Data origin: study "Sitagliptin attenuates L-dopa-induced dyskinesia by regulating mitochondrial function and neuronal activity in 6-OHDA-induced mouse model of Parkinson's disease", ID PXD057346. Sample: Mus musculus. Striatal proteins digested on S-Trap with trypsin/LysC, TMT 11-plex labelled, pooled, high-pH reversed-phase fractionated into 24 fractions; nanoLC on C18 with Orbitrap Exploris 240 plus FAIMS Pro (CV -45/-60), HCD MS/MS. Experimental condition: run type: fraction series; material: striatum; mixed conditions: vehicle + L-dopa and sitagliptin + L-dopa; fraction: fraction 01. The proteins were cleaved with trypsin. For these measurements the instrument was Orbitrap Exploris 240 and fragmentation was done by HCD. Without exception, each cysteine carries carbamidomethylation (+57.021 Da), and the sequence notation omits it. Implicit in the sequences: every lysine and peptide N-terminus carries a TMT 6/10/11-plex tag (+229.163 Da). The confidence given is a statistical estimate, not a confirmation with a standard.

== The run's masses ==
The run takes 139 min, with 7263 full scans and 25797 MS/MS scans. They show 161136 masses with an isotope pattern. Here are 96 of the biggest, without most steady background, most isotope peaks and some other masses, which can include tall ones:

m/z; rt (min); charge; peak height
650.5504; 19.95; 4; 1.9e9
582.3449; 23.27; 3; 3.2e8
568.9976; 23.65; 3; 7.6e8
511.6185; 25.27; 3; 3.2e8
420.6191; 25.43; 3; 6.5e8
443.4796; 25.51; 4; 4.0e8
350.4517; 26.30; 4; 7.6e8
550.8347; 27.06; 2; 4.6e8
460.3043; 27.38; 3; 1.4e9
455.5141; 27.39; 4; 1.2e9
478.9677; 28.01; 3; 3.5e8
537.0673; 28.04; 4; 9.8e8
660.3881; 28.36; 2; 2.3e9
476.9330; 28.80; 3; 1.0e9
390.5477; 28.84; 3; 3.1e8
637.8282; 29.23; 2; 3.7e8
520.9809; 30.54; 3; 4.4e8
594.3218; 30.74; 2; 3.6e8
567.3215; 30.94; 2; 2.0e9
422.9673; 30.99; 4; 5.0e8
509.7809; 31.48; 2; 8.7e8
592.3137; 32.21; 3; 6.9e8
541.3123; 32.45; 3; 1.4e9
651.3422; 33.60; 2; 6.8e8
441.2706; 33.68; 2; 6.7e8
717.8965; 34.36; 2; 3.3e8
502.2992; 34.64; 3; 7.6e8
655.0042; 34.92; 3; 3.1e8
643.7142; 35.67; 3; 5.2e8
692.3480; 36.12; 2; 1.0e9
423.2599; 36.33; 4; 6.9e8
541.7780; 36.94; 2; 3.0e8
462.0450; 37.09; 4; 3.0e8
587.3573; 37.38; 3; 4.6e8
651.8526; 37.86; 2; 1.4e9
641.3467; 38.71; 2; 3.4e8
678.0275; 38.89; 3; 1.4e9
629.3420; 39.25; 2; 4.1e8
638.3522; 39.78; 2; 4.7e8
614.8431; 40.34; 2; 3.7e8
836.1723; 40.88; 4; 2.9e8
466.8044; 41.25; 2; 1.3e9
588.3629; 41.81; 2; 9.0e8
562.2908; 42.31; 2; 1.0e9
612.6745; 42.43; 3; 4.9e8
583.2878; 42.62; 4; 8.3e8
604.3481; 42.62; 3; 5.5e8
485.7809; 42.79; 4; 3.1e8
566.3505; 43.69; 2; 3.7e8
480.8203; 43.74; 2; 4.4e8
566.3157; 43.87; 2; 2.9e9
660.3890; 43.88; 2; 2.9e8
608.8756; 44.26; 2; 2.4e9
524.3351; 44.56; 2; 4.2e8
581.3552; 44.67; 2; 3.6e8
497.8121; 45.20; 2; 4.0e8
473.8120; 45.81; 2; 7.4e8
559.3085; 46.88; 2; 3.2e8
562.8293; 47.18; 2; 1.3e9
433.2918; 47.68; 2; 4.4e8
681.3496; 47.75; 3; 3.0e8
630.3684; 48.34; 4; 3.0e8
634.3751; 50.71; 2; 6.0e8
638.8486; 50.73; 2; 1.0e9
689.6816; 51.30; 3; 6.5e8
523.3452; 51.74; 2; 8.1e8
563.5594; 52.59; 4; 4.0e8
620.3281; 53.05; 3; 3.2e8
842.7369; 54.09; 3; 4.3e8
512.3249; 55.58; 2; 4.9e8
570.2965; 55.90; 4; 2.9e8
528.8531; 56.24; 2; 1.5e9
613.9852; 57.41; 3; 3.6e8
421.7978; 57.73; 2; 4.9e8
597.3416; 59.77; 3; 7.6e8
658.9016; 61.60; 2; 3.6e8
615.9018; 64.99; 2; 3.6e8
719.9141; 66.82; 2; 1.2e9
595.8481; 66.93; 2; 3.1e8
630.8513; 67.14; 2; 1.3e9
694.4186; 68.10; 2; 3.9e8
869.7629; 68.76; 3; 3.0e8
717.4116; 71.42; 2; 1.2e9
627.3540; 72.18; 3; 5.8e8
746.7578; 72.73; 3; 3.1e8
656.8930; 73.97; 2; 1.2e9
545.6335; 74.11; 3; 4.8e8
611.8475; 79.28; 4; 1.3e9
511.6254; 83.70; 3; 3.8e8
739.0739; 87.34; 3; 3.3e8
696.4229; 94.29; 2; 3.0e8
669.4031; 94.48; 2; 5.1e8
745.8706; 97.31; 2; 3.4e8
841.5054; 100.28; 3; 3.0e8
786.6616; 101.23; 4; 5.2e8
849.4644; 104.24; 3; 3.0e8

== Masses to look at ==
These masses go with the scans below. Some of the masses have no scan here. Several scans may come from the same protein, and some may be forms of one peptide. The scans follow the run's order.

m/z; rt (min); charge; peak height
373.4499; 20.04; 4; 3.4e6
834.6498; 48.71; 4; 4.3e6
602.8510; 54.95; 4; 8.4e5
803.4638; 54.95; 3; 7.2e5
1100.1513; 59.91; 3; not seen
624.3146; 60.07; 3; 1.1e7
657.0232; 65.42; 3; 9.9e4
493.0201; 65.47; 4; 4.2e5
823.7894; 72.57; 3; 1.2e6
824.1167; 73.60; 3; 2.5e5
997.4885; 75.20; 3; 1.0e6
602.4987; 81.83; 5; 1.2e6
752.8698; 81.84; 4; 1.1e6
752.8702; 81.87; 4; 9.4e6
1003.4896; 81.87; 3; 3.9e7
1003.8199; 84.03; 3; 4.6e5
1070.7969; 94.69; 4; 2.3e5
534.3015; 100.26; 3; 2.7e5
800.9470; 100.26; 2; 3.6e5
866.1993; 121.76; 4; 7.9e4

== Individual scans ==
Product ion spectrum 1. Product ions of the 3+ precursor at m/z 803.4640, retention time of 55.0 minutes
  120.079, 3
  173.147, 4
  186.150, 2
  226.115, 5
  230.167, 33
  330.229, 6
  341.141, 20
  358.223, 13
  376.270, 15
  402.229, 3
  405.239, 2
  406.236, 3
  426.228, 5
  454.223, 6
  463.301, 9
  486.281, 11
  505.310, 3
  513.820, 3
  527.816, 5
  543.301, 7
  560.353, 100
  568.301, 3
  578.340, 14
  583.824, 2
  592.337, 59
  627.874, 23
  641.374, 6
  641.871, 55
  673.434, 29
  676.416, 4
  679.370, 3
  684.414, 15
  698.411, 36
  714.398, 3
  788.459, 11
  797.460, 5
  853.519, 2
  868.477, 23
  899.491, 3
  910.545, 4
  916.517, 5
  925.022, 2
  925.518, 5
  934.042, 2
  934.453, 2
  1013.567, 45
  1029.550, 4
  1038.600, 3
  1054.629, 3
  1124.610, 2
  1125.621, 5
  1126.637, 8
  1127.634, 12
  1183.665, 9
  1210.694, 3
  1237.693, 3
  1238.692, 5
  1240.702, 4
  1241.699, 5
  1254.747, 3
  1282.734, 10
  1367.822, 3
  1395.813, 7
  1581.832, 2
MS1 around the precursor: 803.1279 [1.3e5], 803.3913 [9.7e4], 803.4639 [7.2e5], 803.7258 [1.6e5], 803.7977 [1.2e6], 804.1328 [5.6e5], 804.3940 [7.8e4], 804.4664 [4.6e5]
What it could be: {"QQGPGKEVIPQDIPSK": 0.99}
Source protein: Protein piccolo (Pclo, Q9QYX7)
Explained peaks: 560.353: y(3), 592.337: b(7)^2+, 641.871: b(8)^2+, 1013.567: y(7), 698.411: b(9)^2+, 230.167: whole tag, 673.434: y(4), 868.477: b(12)^2+, 341.141: internal PQD, 376.270: y(1), 358.223: b(1), 788.459: y(5), 486.281: b(2), 1282.734: b(8), 463.301: y(2), 1183.665: b(7), 1395.813: b(9), 543.301: b(3), 454.223: internal IPQD, 641.374: internal PGKE, 330.229: a(1), 916.517: y(6), 527.816: b(6)^2+, 925.518: b(13)^2+ M+1, 797.460: parent-H2O^3+, 226.115: internal PQ, 899.491: y(6)-NH3, 1054.629: b(6), 1254.747: a(8), 1367.822: a(9), 925.022: b(13)^2+, 853.519: internal PGKEVI, 583.824: b(7)-NH3^2+

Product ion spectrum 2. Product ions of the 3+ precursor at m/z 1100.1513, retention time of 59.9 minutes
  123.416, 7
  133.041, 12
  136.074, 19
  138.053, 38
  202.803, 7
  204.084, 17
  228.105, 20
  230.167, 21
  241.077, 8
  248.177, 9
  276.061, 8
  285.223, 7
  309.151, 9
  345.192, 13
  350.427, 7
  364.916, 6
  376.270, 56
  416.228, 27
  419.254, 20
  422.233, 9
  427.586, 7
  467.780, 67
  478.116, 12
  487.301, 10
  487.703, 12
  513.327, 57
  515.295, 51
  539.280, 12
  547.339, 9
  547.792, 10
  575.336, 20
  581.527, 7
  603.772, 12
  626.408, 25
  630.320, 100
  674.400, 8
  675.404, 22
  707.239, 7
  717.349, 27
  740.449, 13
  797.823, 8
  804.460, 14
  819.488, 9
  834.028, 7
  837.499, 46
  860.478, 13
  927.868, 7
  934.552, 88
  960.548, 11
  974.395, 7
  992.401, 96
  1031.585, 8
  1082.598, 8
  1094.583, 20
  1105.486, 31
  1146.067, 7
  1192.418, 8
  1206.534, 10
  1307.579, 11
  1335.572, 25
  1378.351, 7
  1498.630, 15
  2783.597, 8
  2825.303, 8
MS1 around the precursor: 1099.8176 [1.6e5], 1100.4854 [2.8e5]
What it could be: {"DAVN[+0.9840]SCDITEYCTGDSGQCPPNLHK isolated at M+1": 0.90}
Source protein: Disintegrin and metalloproteinase domain-containing protein 23 (Adam23, Q9R1V7)
Explained peaks: 630.320: b(4), 992.401: b(7), 934.552: y(6), 467.780: y(6)^2+, 513.327: y(2), 376.270: y(1), 515.295: b(3), 837.499: y(5), 1105.486: b(8), 416.228: b(2), 717.349: b(5), 626.408: y(3), 1335.572: b(10), 230.167: whole tag, 419.254: y(5)^2+, 1094.583: y(7), 136.074: immonium Y, 1498.630: b(11), 740.449: y(4), 345.192: b(1), 133.041: immonium C(cam), 478.116: internal N[+0.9840]SCD, 539.280: y(7)-NH3^2+, 1307.579: a(10), 487.301: a(3), 547.792: y(7)^2+, 1206.534: b(9), 422.233: internal PPNL, 309.151: internal PPN, 276.061: internal CD, 974.395: b(7)-H2O

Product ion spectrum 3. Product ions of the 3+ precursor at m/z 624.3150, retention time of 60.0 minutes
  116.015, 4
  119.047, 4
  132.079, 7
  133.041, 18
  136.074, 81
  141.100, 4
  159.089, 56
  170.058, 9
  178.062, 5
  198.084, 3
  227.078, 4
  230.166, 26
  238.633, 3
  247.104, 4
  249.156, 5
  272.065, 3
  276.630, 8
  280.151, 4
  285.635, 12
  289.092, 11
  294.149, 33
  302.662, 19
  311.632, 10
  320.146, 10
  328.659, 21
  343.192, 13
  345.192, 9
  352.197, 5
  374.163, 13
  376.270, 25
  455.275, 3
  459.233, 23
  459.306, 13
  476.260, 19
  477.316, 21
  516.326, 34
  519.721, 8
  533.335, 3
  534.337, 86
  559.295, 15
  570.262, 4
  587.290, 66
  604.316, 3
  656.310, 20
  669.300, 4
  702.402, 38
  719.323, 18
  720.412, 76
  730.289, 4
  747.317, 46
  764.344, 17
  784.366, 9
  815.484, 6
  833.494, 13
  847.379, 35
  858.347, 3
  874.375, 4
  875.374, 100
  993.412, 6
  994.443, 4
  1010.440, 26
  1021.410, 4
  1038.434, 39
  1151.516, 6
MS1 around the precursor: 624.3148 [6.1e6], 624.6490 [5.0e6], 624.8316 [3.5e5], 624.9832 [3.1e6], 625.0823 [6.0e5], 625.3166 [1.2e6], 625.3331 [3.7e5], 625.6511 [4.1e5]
What it could be: {"DNQCQYIWGTK": 0.99}
Source protein: Disintegrin and metalloproteinase domain-containing protein 23 (Adam23, Q9R1V7)
Explained peaks: 875.374: b(5), 534.337: y(3), 136.074: immonium Y, 720.412: y(4), 587.290: b(3), 159.089: immonium W, 747.317: b(4), 1038.434: b(6), 702.402: y(4)-H2O, 847.379: a(5), 516.326: y(3)-H2O, 230.166: whole tag, 1010.440: a(6), 376.270: y(1), 459.233: b(2), 477.316: y(2), 719.323: a(4), 133.041: immonium C(cam), 559.295: a(3), 459.306: y(2)-H2O, 833.494: y(5), 289.092: internal QC, 345.192: b(1), 1151.516: b(7), 815.484: y(5)-H2O, 352.197: y(4)-NH3^2+, 1021.410: b(6)-NH3, 730.289: b(4)-NH3, 570.262: b(3)-NH3, 858.347: b(5)-NH3

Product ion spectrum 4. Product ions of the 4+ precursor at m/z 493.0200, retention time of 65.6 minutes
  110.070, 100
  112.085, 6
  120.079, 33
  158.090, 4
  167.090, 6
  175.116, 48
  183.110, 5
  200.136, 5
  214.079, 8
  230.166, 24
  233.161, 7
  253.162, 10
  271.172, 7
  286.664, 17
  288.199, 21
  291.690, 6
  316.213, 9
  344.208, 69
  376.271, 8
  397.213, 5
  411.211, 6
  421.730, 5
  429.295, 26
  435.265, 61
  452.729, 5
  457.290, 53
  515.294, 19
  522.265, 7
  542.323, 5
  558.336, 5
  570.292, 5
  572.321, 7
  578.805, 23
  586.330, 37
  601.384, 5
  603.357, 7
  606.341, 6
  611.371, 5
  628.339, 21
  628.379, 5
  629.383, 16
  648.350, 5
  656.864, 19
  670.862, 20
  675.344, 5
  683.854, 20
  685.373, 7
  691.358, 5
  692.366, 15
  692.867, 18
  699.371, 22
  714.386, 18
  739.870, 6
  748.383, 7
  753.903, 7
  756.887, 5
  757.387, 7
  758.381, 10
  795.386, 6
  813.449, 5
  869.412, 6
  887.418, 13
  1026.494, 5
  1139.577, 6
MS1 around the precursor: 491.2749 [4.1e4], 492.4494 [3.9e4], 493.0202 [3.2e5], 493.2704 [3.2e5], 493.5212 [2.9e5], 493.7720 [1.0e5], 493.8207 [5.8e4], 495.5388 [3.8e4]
What it could be: {"NLEQVLREEGHFLR": 0.99}
Source protein: E3 ubiquitin-protein ligase RNF213 (Rnf213, E9Q555)
Explained peaks: 110.070: immonium H, 344.208: b(1), 435.265: y(3), 457.290: b(2), 175.116: y(1), 586.330: b(3), 120.079: immonium F, 429.295: a(2), 230.166: whole tag, 578.805: y(9)^2+, 699.371: b(10)^2+, 288.199: y(2), 628.339: y(10)^2+, 670.862: b(9)^2+, 683.854: y(11)-NH3^2+, 692.867: y(11)^2+ M+1, 714.386: b(4), 286.664: y(4)^2+, 692.366: y(11)^2+, 887.418: y(7), 758.381: y(6), 316.213: a(1), 757.387: y(12)^2+ M+1, 572.321: y(4), 522.265: y(8)^2+, 271.172: y(2)-NH3, 112.085: immonium R-NH3, 869.412: y(7)-H2O, 606.341: b(8)^2+, 1139.577: y(9)-NH3, 756.887: y(12)^2+, 558.336: a(3), 813.449: b(5), 570.292: y(9)-NH3^2+, 1026.494: y(8)-NH3, 158.090: y(1)-NH3

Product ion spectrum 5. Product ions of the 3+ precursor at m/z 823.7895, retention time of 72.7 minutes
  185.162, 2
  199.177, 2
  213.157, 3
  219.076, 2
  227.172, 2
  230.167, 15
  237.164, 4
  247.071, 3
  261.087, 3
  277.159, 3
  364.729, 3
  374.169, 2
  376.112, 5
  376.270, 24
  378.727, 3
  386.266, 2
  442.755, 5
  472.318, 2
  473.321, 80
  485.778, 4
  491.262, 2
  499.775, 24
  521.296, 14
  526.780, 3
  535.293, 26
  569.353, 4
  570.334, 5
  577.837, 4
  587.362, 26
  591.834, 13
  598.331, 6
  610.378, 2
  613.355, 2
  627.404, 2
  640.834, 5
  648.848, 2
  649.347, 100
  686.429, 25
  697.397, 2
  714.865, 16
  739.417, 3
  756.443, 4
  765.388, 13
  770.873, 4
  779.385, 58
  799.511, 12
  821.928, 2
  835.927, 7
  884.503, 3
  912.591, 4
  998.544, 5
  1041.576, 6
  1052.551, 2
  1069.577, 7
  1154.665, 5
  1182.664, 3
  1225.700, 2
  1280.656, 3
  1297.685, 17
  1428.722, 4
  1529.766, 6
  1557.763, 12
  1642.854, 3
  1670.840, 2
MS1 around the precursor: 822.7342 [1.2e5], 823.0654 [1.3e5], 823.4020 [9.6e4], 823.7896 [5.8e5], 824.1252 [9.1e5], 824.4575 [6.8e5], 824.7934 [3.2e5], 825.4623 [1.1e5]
What it could be: {"RLQEQNAIDMEIIVNPK": 0.99}
Source protein: UTP--glucose-1-phosphate uridylyltransferase (Ugp2, Q91ZJ5)
Explained peaks: 649.347: b(9)^2+, 473.321: y(2), 779.385: b(11)^2+, 535.293: b(7)^2+, 587.362: y(3), 686.429: y(4), 376.270: y(1), 499.775: b(6)^2+, 1297.685: b(9), 714.865: b(10)^2+, 230.167: whole tag, 591.834: b(8)^2+, 799.511: y(5), 1557.763: b(11), 1069.577: b(7), 835.927: b(12)^2+, 1529.766: a(11), 998.544: b(6), 640.834: b(9)-NH3^2+, 1154.665: y(8)-H2O, 442.755: b(5)^2+, 570.334: y(3)-NH3, 376.112: internal DME, 756.443: b(4), 569.353: y(3)-H2O, 770.873: b(11)-NH3^2+, 237.164: y(2)^2+, 1428.722: b(10), 577.837: y(8)-H2O^2+, 912.591: y(6), 261.087: internal ME, 1182.664: b(8), 247.071: internal DM, 1642.854: a(12), 526.780: b(7)-NH3^2+, 1280.656: b(9)-NH3, 739.417: b(4)-NH3, 378.727: b(4)^2+, 884.503: b(5), 213.157: internal IV, 199.177: internal II-CO, 1670.840: b(12), 227.172: internal II, 491.262: b(6)-NH3^2+, 1052.551: b(7)-NH3, 610.378: b(3)-NH3, 219.076: internal DM-CO, 386.266: b(1), 627.404: b(3), 374.169: internal MEI, 185.162: internal IV-CO

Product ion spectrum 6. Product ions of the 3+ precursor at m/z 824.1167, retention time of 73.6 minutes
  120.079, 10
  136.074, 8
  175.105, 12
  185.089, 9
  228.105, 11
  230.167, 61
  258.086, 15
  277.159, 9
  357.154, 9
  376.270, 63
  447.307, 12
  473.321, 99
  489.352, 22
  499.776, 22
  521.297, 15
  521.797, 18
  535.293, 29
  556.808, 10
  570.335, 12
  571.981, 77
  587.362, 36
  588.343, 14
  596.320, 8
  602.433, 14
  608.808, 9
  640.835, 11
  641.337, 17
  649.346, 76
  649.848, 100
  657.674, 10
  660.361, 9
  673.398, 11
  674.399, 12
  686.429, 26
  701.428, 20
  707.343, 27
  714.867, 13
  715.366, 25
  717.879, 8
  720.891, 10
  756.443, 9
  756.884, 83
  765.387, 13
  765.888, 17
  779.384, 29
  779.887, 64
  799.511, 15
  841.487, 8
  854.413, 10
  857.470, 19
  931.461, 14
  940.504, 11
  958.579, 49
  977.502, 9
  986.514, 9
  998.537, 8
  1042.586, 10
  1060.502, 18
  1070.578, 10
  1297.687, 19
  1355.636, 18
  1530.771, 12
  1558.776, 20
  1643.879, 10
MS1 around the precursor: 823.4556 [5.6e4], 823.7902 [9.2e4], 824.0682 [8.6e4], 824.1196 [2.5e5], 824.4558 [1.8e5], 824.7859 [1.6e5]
What it could be: {"RLQEQN[+0.9840]AIDMEIIVNPK": 0.30, "RLQEQ[+0.9840]NAIDMEIIVNPK": 0.05, "other": 0.65}
These differ only in where the modification sits.
Source protein: UTP--glucose-1-phosphate uridylyltransferase (Ugp2, Q91ZJ5), if the peptide is right
Explained peaks under the best match: 649.848: b(9)^2+, 473.321: y(2), 779.887: b(11)^2+, 376.270: y(1), 230.167: whole tag, 587.362: y(3), 686.429: y(4), 715.366: b(10)^2+, 1558.776: b(11), 641.337: b(9)-NH3^2+, 799.511: y(5), 1530.771: a(11), 570.335: y(3)-NH3, 640.835: b(9)-H2O^2+, 1070.578: b(7), 986.514: y(15)^2+, 977.502: y(15)-H2O^2+, 756.443: b(4)

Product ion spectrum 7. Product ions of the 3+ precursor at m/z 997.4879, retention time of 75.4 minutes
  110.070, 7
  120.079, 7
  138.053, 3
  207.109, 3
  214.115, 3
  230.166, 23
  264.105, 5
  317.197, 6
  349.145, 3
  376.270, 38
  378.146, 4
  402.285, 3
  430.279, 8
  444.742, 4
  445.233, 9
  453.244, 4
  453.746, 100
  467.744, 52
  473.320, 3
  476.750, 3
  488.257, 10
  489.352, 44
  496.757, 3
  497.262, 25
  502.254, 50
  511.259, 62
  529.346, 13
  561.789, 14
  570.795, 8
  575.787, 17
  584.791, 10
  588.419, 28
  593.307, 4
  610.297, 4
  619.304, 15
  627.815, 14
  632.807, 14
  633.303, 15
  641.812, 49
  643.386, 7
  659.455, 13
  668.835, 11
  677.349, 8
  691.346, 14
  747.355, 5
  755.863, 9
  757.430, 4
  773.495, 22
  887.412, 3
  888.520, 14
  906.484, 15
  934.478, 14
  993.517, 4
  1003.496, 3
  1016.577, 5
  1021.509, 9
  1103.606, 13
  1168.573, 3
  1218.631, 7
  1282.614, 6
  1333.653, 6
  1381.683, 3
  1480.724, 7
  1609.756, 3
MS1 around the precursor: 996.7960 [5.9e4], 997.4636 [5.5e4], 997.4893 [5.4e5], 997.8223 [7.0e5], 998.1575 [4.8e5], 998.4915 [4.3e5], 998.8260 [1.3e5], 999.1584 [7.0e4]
What it could be: none found

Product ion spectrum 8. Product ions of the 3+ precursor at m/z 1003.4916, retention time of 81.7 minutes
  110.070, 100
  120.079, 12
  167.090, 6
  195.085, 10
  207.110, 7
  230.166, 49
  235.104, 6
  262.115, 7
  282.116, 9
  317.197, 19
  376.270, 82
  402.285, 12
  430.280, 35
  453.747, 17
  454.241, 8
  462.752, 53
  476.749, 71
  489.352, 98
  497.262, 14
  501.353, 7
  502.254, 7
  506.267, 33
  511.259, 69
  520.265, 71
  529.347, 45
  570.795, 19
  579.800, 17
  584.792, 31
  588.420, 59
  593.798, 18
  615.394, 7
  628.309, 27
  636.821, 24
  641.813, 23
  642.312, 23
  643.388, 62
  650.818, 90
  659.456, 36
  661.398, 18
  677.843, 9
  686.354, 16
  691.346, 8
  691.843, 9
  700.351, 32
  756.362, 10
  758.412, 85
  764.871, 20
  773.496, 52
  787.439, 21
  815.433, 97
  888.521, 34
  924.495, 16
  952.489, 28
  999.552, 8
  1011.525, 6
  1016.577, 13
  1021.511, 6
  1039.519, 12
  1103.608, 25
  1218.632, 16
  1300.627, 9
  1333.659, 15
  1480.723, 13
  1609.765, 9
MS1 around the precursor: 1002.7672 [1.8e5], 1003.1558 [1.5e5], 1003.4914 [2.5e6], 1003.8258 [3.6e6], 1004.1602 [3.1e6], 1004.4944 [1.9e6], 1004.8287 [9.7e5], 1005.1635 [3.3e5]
What it could be: {"SIVNN[+0.9840]GHSFNVEFDDSQDNAVLK": 0.99}
Source protein: Carbonic anhydrase 2 (Ca2, P00920)
Explained peaks: 110.070: immonium H, 489.352: y(2), 815.433: b(6), 650.818: b(10)^2+, 758.412: b(5), 376.270: y(1), 476.749: b(7)^2+, 520.265: b(8)^2+, 511.259: b(8)-H2O^2+, 643.388: b(4), 588.420: y(3), 773.496: y(5), 230.166: whole tag, 529.347: b(3), 659.456: y(4), 430.280: b(2), 888.521: y(6), 700.351: b(11)^2+, 584.792: b(9)-H2O^2+, 952.489: b(7), 1103.608: y(8), 642.312: b(10)-H2O^2+ M+1, 641.813: b(10)-H2O^2+, 787.439: a(6), 764.871: b(12)^2+, 317.197: b(1), 593.798: b(9)^2+, 924.495: a(7), 1218.632: y(9), 1333.659: y(10), 1480.723: y(11), 1016.577: y(7), 120.079: immonium F, 1039.519: b(8), 402.285: a(2), 756.362: b(12)-NH3^2+, 195.085: internal GH, 1609.765: y(12), 691.843: b(11)-NH3^2+, 1300.627: b(10), 282.116: internal GHS, 999.552: y(7)-NH3, 691.346: b(11)-H2O^2+, 615.394: a(4), 501.353: a(3), 207.110: internal SF-CO, 262.115: internal FN, 167.090: internal GH-CO, 1021.511: b(8)-H2O, 1011.525: a(8), 235.104: internal SF

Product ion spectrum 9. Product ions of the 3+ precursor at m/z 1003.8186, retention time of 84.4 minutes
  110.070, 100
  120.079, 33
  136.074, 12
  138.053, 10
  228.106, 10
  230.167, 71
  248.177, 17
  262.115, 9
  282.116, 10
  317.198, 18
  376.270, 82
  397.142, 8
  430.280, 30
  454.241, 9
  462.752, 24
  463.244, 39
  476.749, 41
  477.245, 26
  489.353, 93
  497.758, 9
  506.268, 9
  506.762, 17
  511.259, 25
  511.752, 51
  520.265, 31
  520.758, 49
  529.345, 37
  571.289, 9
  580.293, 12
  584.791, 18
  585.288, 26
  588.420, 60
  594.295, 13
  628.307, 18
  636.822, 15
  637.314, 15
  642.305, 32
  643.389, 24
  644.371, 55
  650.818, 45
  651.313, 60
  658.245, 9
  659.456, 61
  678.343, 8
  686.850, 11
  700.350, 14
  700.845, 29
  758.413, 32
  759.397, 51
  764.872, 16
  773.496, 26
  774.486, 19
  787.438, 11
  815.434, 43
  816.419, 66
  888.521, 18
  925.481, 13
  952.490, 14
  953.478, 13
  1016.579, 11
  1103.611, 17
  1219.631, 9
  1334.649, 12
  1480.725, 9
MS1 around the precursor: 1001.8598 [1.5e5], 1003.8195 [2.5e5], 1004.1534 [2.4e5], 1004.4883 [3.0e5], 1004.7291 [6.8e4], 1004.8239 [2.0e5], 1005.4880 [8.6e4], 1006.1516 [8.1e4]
What it could be: {"SIVN[+0.9840]N[+0.9840]GHSFNVEFDDSQDNAVLK": 0.40, "SIVNN[+0.9840]GHSFN[+0.9840]VEFDDSQDNAVLK": 0.10, "SIVNN[+0.9840]GHSFNVEFDDSQDNAVLK isolated at M+1": 0.10, "other": 0.40}
Source protein: Carbonic anhydrase 2 (Ca2, P00920), if the peptide is right
Explained peaks under the best match: 110.070: immonium H, 489.353: y(2), 376.270: y(1), 230.167: whole tag, 816.419: b(6), 659.456: y(4), 651.313: b(10)^2+, 588.420: y(3), 644.371: b(4), 511.752: b(8)-H2O^2+, 759.397: b(5), 520.758: b(8)^2+, 529.345: b(3), 120.079: immonium F, 642.305: b(10)-H2O^2+, 430.280: b(2), 700.845: b(11)^2+, 585.288: b(9)-H2O^2+, 773.496: y(5), 477.245: b(7)^2+, 317.198: b(1), 888.521: y(6), 1103.611: y(8), 953.478: b(7), 594.295: b(9)^2+, 925.481: a(7), 1016.579: y(7), 282.116: internal GHS, 1480.725: y(11), 262.115: internal FN, 397.142: internal N[+0.9840]GHS

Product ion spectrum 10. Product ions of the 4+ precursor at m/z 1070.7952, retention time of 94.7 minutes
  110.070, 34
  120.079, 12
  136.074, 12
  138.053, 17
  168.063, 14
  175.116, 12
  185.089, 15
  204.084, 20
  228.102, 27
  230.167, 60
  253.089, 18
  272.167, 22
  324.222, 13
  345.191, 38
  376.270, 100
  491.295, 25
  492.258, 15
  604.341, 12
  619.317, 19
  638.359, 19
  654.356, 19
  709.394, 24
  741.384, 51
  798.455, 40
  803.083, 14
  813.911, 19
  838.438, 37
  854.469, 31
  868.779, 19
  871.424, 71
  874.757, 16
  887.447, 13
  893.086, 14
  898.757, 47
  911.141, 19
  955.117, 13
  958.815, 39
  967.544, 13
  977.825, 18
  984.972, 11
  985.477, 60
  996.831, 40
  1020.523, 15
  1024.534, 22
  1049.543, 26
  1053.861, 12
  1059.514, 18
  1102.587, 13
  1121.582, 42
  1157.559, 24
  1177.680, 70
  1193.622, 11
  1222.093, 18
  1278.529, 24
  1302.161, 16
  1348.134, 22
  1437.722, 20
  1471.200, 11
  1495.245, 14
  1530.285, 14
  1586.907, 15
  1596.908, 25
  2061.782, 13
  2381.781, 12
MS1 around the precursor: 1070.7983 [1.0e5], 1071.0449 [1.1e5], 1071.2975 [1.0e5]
What it could be: {"DFPIANGDRQSPVDIDTATAQHDPALQPLLISYDK": 0.90}
Source protein: Carbonic anhydrase 2 (Ca2, P00920)
Explained peaks: 376.270: y(1), 871.424: b(14)^2+, 1177.680: y(8), 230.167: whole tag, 985.477: b(16)^2+, 741.384: y(4), 898.757: b(23)^3+, 345.191: b(1), 110.070: immonium H, 854.469: y(5), 491.295: y(2), 1157.559: b(20)^2+, 813.911: b(13)^2+, 654.356: y(3), 253.089: internal HD, 1059.514: b(8), 1586.907: y(12), 492.258: b(2), 185.089: internal SP, 967.544: y(6), 324.222: internal PLL, 120.079: immonium F, 136.074: immonium Y

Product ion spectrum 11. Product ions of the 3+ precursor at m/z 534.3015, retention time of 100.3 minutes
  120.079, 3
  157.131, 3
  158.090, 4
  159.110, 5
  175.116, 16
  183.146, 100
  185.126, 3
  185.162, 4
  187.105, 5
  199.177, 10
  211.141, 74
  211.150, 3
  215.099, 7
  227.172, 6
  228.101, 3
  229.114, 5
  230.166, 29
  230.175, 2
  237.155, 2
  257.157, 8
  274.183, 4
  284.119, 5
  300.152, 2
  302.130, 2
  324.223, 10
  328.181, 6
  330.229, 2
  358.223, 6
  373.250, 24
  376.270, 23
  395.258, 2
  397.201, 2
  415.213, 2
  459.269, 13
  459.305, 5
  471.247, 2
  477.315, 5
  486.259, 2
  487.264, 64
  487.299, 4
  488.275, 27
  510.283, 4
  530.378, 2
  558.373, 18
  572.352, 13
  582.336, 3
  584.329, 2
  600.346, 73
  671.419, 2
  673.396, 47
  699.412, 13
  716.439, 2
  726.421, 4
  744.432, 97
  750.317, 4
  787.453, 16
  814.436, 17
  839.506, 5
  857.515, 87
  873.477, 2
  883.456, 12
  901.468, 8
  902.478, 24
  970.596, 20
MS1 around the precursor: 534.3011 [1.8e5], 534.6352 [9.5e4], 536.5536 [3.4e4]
What it could be: {"QLDLDSILAEVR": 0.90}
Source protein: Keratin, type II cytoskeletal 72 (Krt72, Q6IME9) (or a close relative), a common contaminant
Explained peaks: 230.166: whole tag, 902.478: y(8), 814.436: b(5), 787.453: y(7), 175.116: y(1), 699.412: b(4), 883.456: b(6)-H2O, 257.157: y(2)-NH3, 901.468: b(6), 358.223: b(1), 158.090: y(1)-NH3, 274.183: y(2), 671.419: a(4), 330.229: a(1), 873.477: a(6)

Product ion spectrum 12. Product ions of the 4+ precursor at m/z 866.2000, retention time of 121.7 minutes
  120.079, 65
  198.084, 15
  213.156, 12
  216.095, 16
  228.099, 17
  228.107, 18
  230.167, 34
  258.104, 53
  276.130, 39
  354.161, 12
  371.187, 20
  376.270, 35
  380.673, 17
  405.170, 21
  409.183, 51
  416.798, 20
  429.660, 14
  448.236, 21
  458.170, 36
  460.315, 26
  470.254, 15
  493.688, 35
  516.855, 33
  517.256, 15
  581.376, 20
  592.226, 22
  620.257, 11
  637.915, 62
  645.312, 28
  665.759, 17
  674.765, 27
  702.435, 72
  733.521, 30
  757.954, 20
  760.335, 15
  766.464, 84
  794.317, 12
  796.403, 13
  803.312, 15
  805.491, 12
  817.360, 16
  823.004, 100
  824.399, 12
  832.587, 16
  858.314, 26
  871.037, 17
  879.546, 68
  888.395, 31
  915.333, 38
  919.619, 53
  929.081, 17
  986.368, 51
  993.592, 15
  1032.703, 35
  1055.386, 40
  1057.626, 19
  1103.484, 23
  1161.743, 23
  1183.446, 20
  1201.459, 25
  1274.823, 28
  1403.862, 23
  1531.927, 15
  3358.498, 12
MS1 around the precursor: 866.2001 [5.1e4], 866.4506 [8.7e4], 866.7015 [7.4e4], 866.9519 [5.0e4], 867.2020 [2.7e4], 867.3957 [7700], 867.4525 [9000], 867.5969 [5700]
What it could be: {"AM[+15.9949]S[+79.9663]QDGASQFQEVILQELELSVKK": 0.99}
Source protein: UTP--glucose-1-phosphate uridylyltransferase (Ugp2, Q91ZJ5)
Explained peaks: 823.004: y(10)^2+, 766.464: y(9)^2+, 702.435: y(8)^2+, 879.546: y(11)^2+, 120.079: immonium F, 637.915: y(7)^2+, 919.619: y(4), 258.104: internal QE, 986.368: b(7), 1055.386: b(8)-H2O, 276.130: internal QF, 915.333: b(6), 1032.703: y(5), 376.270: y(1), 230.167: whole tag, 516.855: y(5)^2+, 888.395: b(7)-H3PO4, 733.521: y(2), 645.312: b(4)-H3PO4, 1274.823: y(7), 858.314: b(5), 460.315: y(4)^2+, 1201.459: b(9), 1403.862: y(8), 1103.484: b(9)-H3PO4, 1161.743: y(6), 448.236: b(2), 405.170: internal FQE, 1183.446: b(9)-H2O, 416.798: y(3)^2+, 581.376: y(6)^2+, 757.954: y(9)-NH3^2+, 371.187: internal LQE, 1057.626: y(14)^2+, 871.037: y(11)-NH3^2+, 929.081: y(12)^2+, 832.587: y(3), 817.360: b(6)-H3PO4, 216.095: internal SQ, 760.335: b(5)-H3PO4, 198.084: internal SQ-H2O, 1531.927: y(9), 993.592: y(13)^2+, 470.254: internal QEVI, 517.256: b(3)-H3PO4, 213.156: internal VI, 794.317: b(5)-CH4SO

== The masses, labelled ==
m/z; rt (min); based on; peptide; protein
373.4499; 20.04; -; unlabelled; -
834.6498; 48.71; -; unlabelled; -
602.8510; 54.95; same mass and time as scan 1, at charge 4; QQGPGKEVIPQDIPSK; Pclo
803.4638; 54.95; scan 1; QQGPGKEVIPQDIPSK; Pclo
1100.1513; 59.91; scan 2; DAVN[+0.9840]SCDITEYCTGDSGQCPPNLHK isolated at M+1; Adam23
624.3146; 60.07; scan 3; DNQCQYIWGTK; Adam23
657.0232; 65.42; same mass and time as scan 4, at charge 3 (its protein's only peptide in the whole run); NLEQVLREEGHFLR; Rnf213 (rests on one peptide)
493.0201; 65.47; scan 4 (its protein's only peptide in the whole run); NLEQVLREEGHFLR; Rnf213 (rests on one peptide)
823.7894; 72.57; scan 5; RLQEQNAIDMEIIVNPK; Ugp2
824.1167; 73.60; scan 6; RLQEQN[+0.9840]AIDMEIIVNPK (only a guess); Ugp2, if the peptide is right
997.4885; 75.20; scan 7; unlabelled; -
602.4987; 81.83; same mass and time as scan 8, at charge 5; SIVNN[+0.9840]GHSFNVEFDDSQDNAVLK; Ca2
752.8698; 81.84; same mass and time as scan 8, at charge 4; SIVNN[+0.9840]GHSFNVEFDDSQDNAVLK; Ca2
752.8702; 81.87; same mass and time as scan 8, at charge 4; SIVNN[+0.9840]GHSFNVEFDDSQDNAVLK; Ca2
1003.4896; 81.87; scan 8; SIVNN[+0.9840]GHSFNVEFDDSQDNAVLK; Ca2
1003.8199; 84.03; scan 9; SIVN[+0.9840]N[+0.9840]GHSFNVEFDDSQDNAVLK (only a guess); Ca2, if the peptide is right
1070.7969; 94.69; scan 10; DFPIANGDRQSPVDIDTATAQHDPALQPLLISYDK; Ca2
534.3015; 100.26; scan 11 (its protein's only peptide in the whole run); QLDLDSILAEVR; Krt72 (or a close relative), a contaminant (rests on one peptide)
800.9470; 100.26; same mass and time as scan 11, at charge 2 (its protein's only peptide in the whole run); QLDLDSILAEVR; Krt72 (or a close relative), a contaminant (rests on one peptide)
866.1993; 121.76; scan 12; AM[+15.9949]S[+79.9663]QDGASQFQEVILQELELSVKK; Ugp2

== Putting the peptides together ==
- Scans 2 and 3: 2 peptides of Disintegrin and metalloproteinase domain-containing protein 23 (Adam23, Q9R1V7). These scans cover residues 559-583 and 605-615 of its 829 residues.
- Scans 5 and 12: 2 peptides of UTP--glucose-1-phosphate uridylyltransferase (Ugp2, Q91ZJ5). These scans cover residues 11-34 and 341-357 of its 508 residues. Scan 6 may belong here too.
- Scans 8 and 10: 2 peptides of Carbonic anhydrase 2 (Ca2, P00920). These scans cover residues 19-53 and 58-80 of its 260 residues. Scan 9 may belong here too.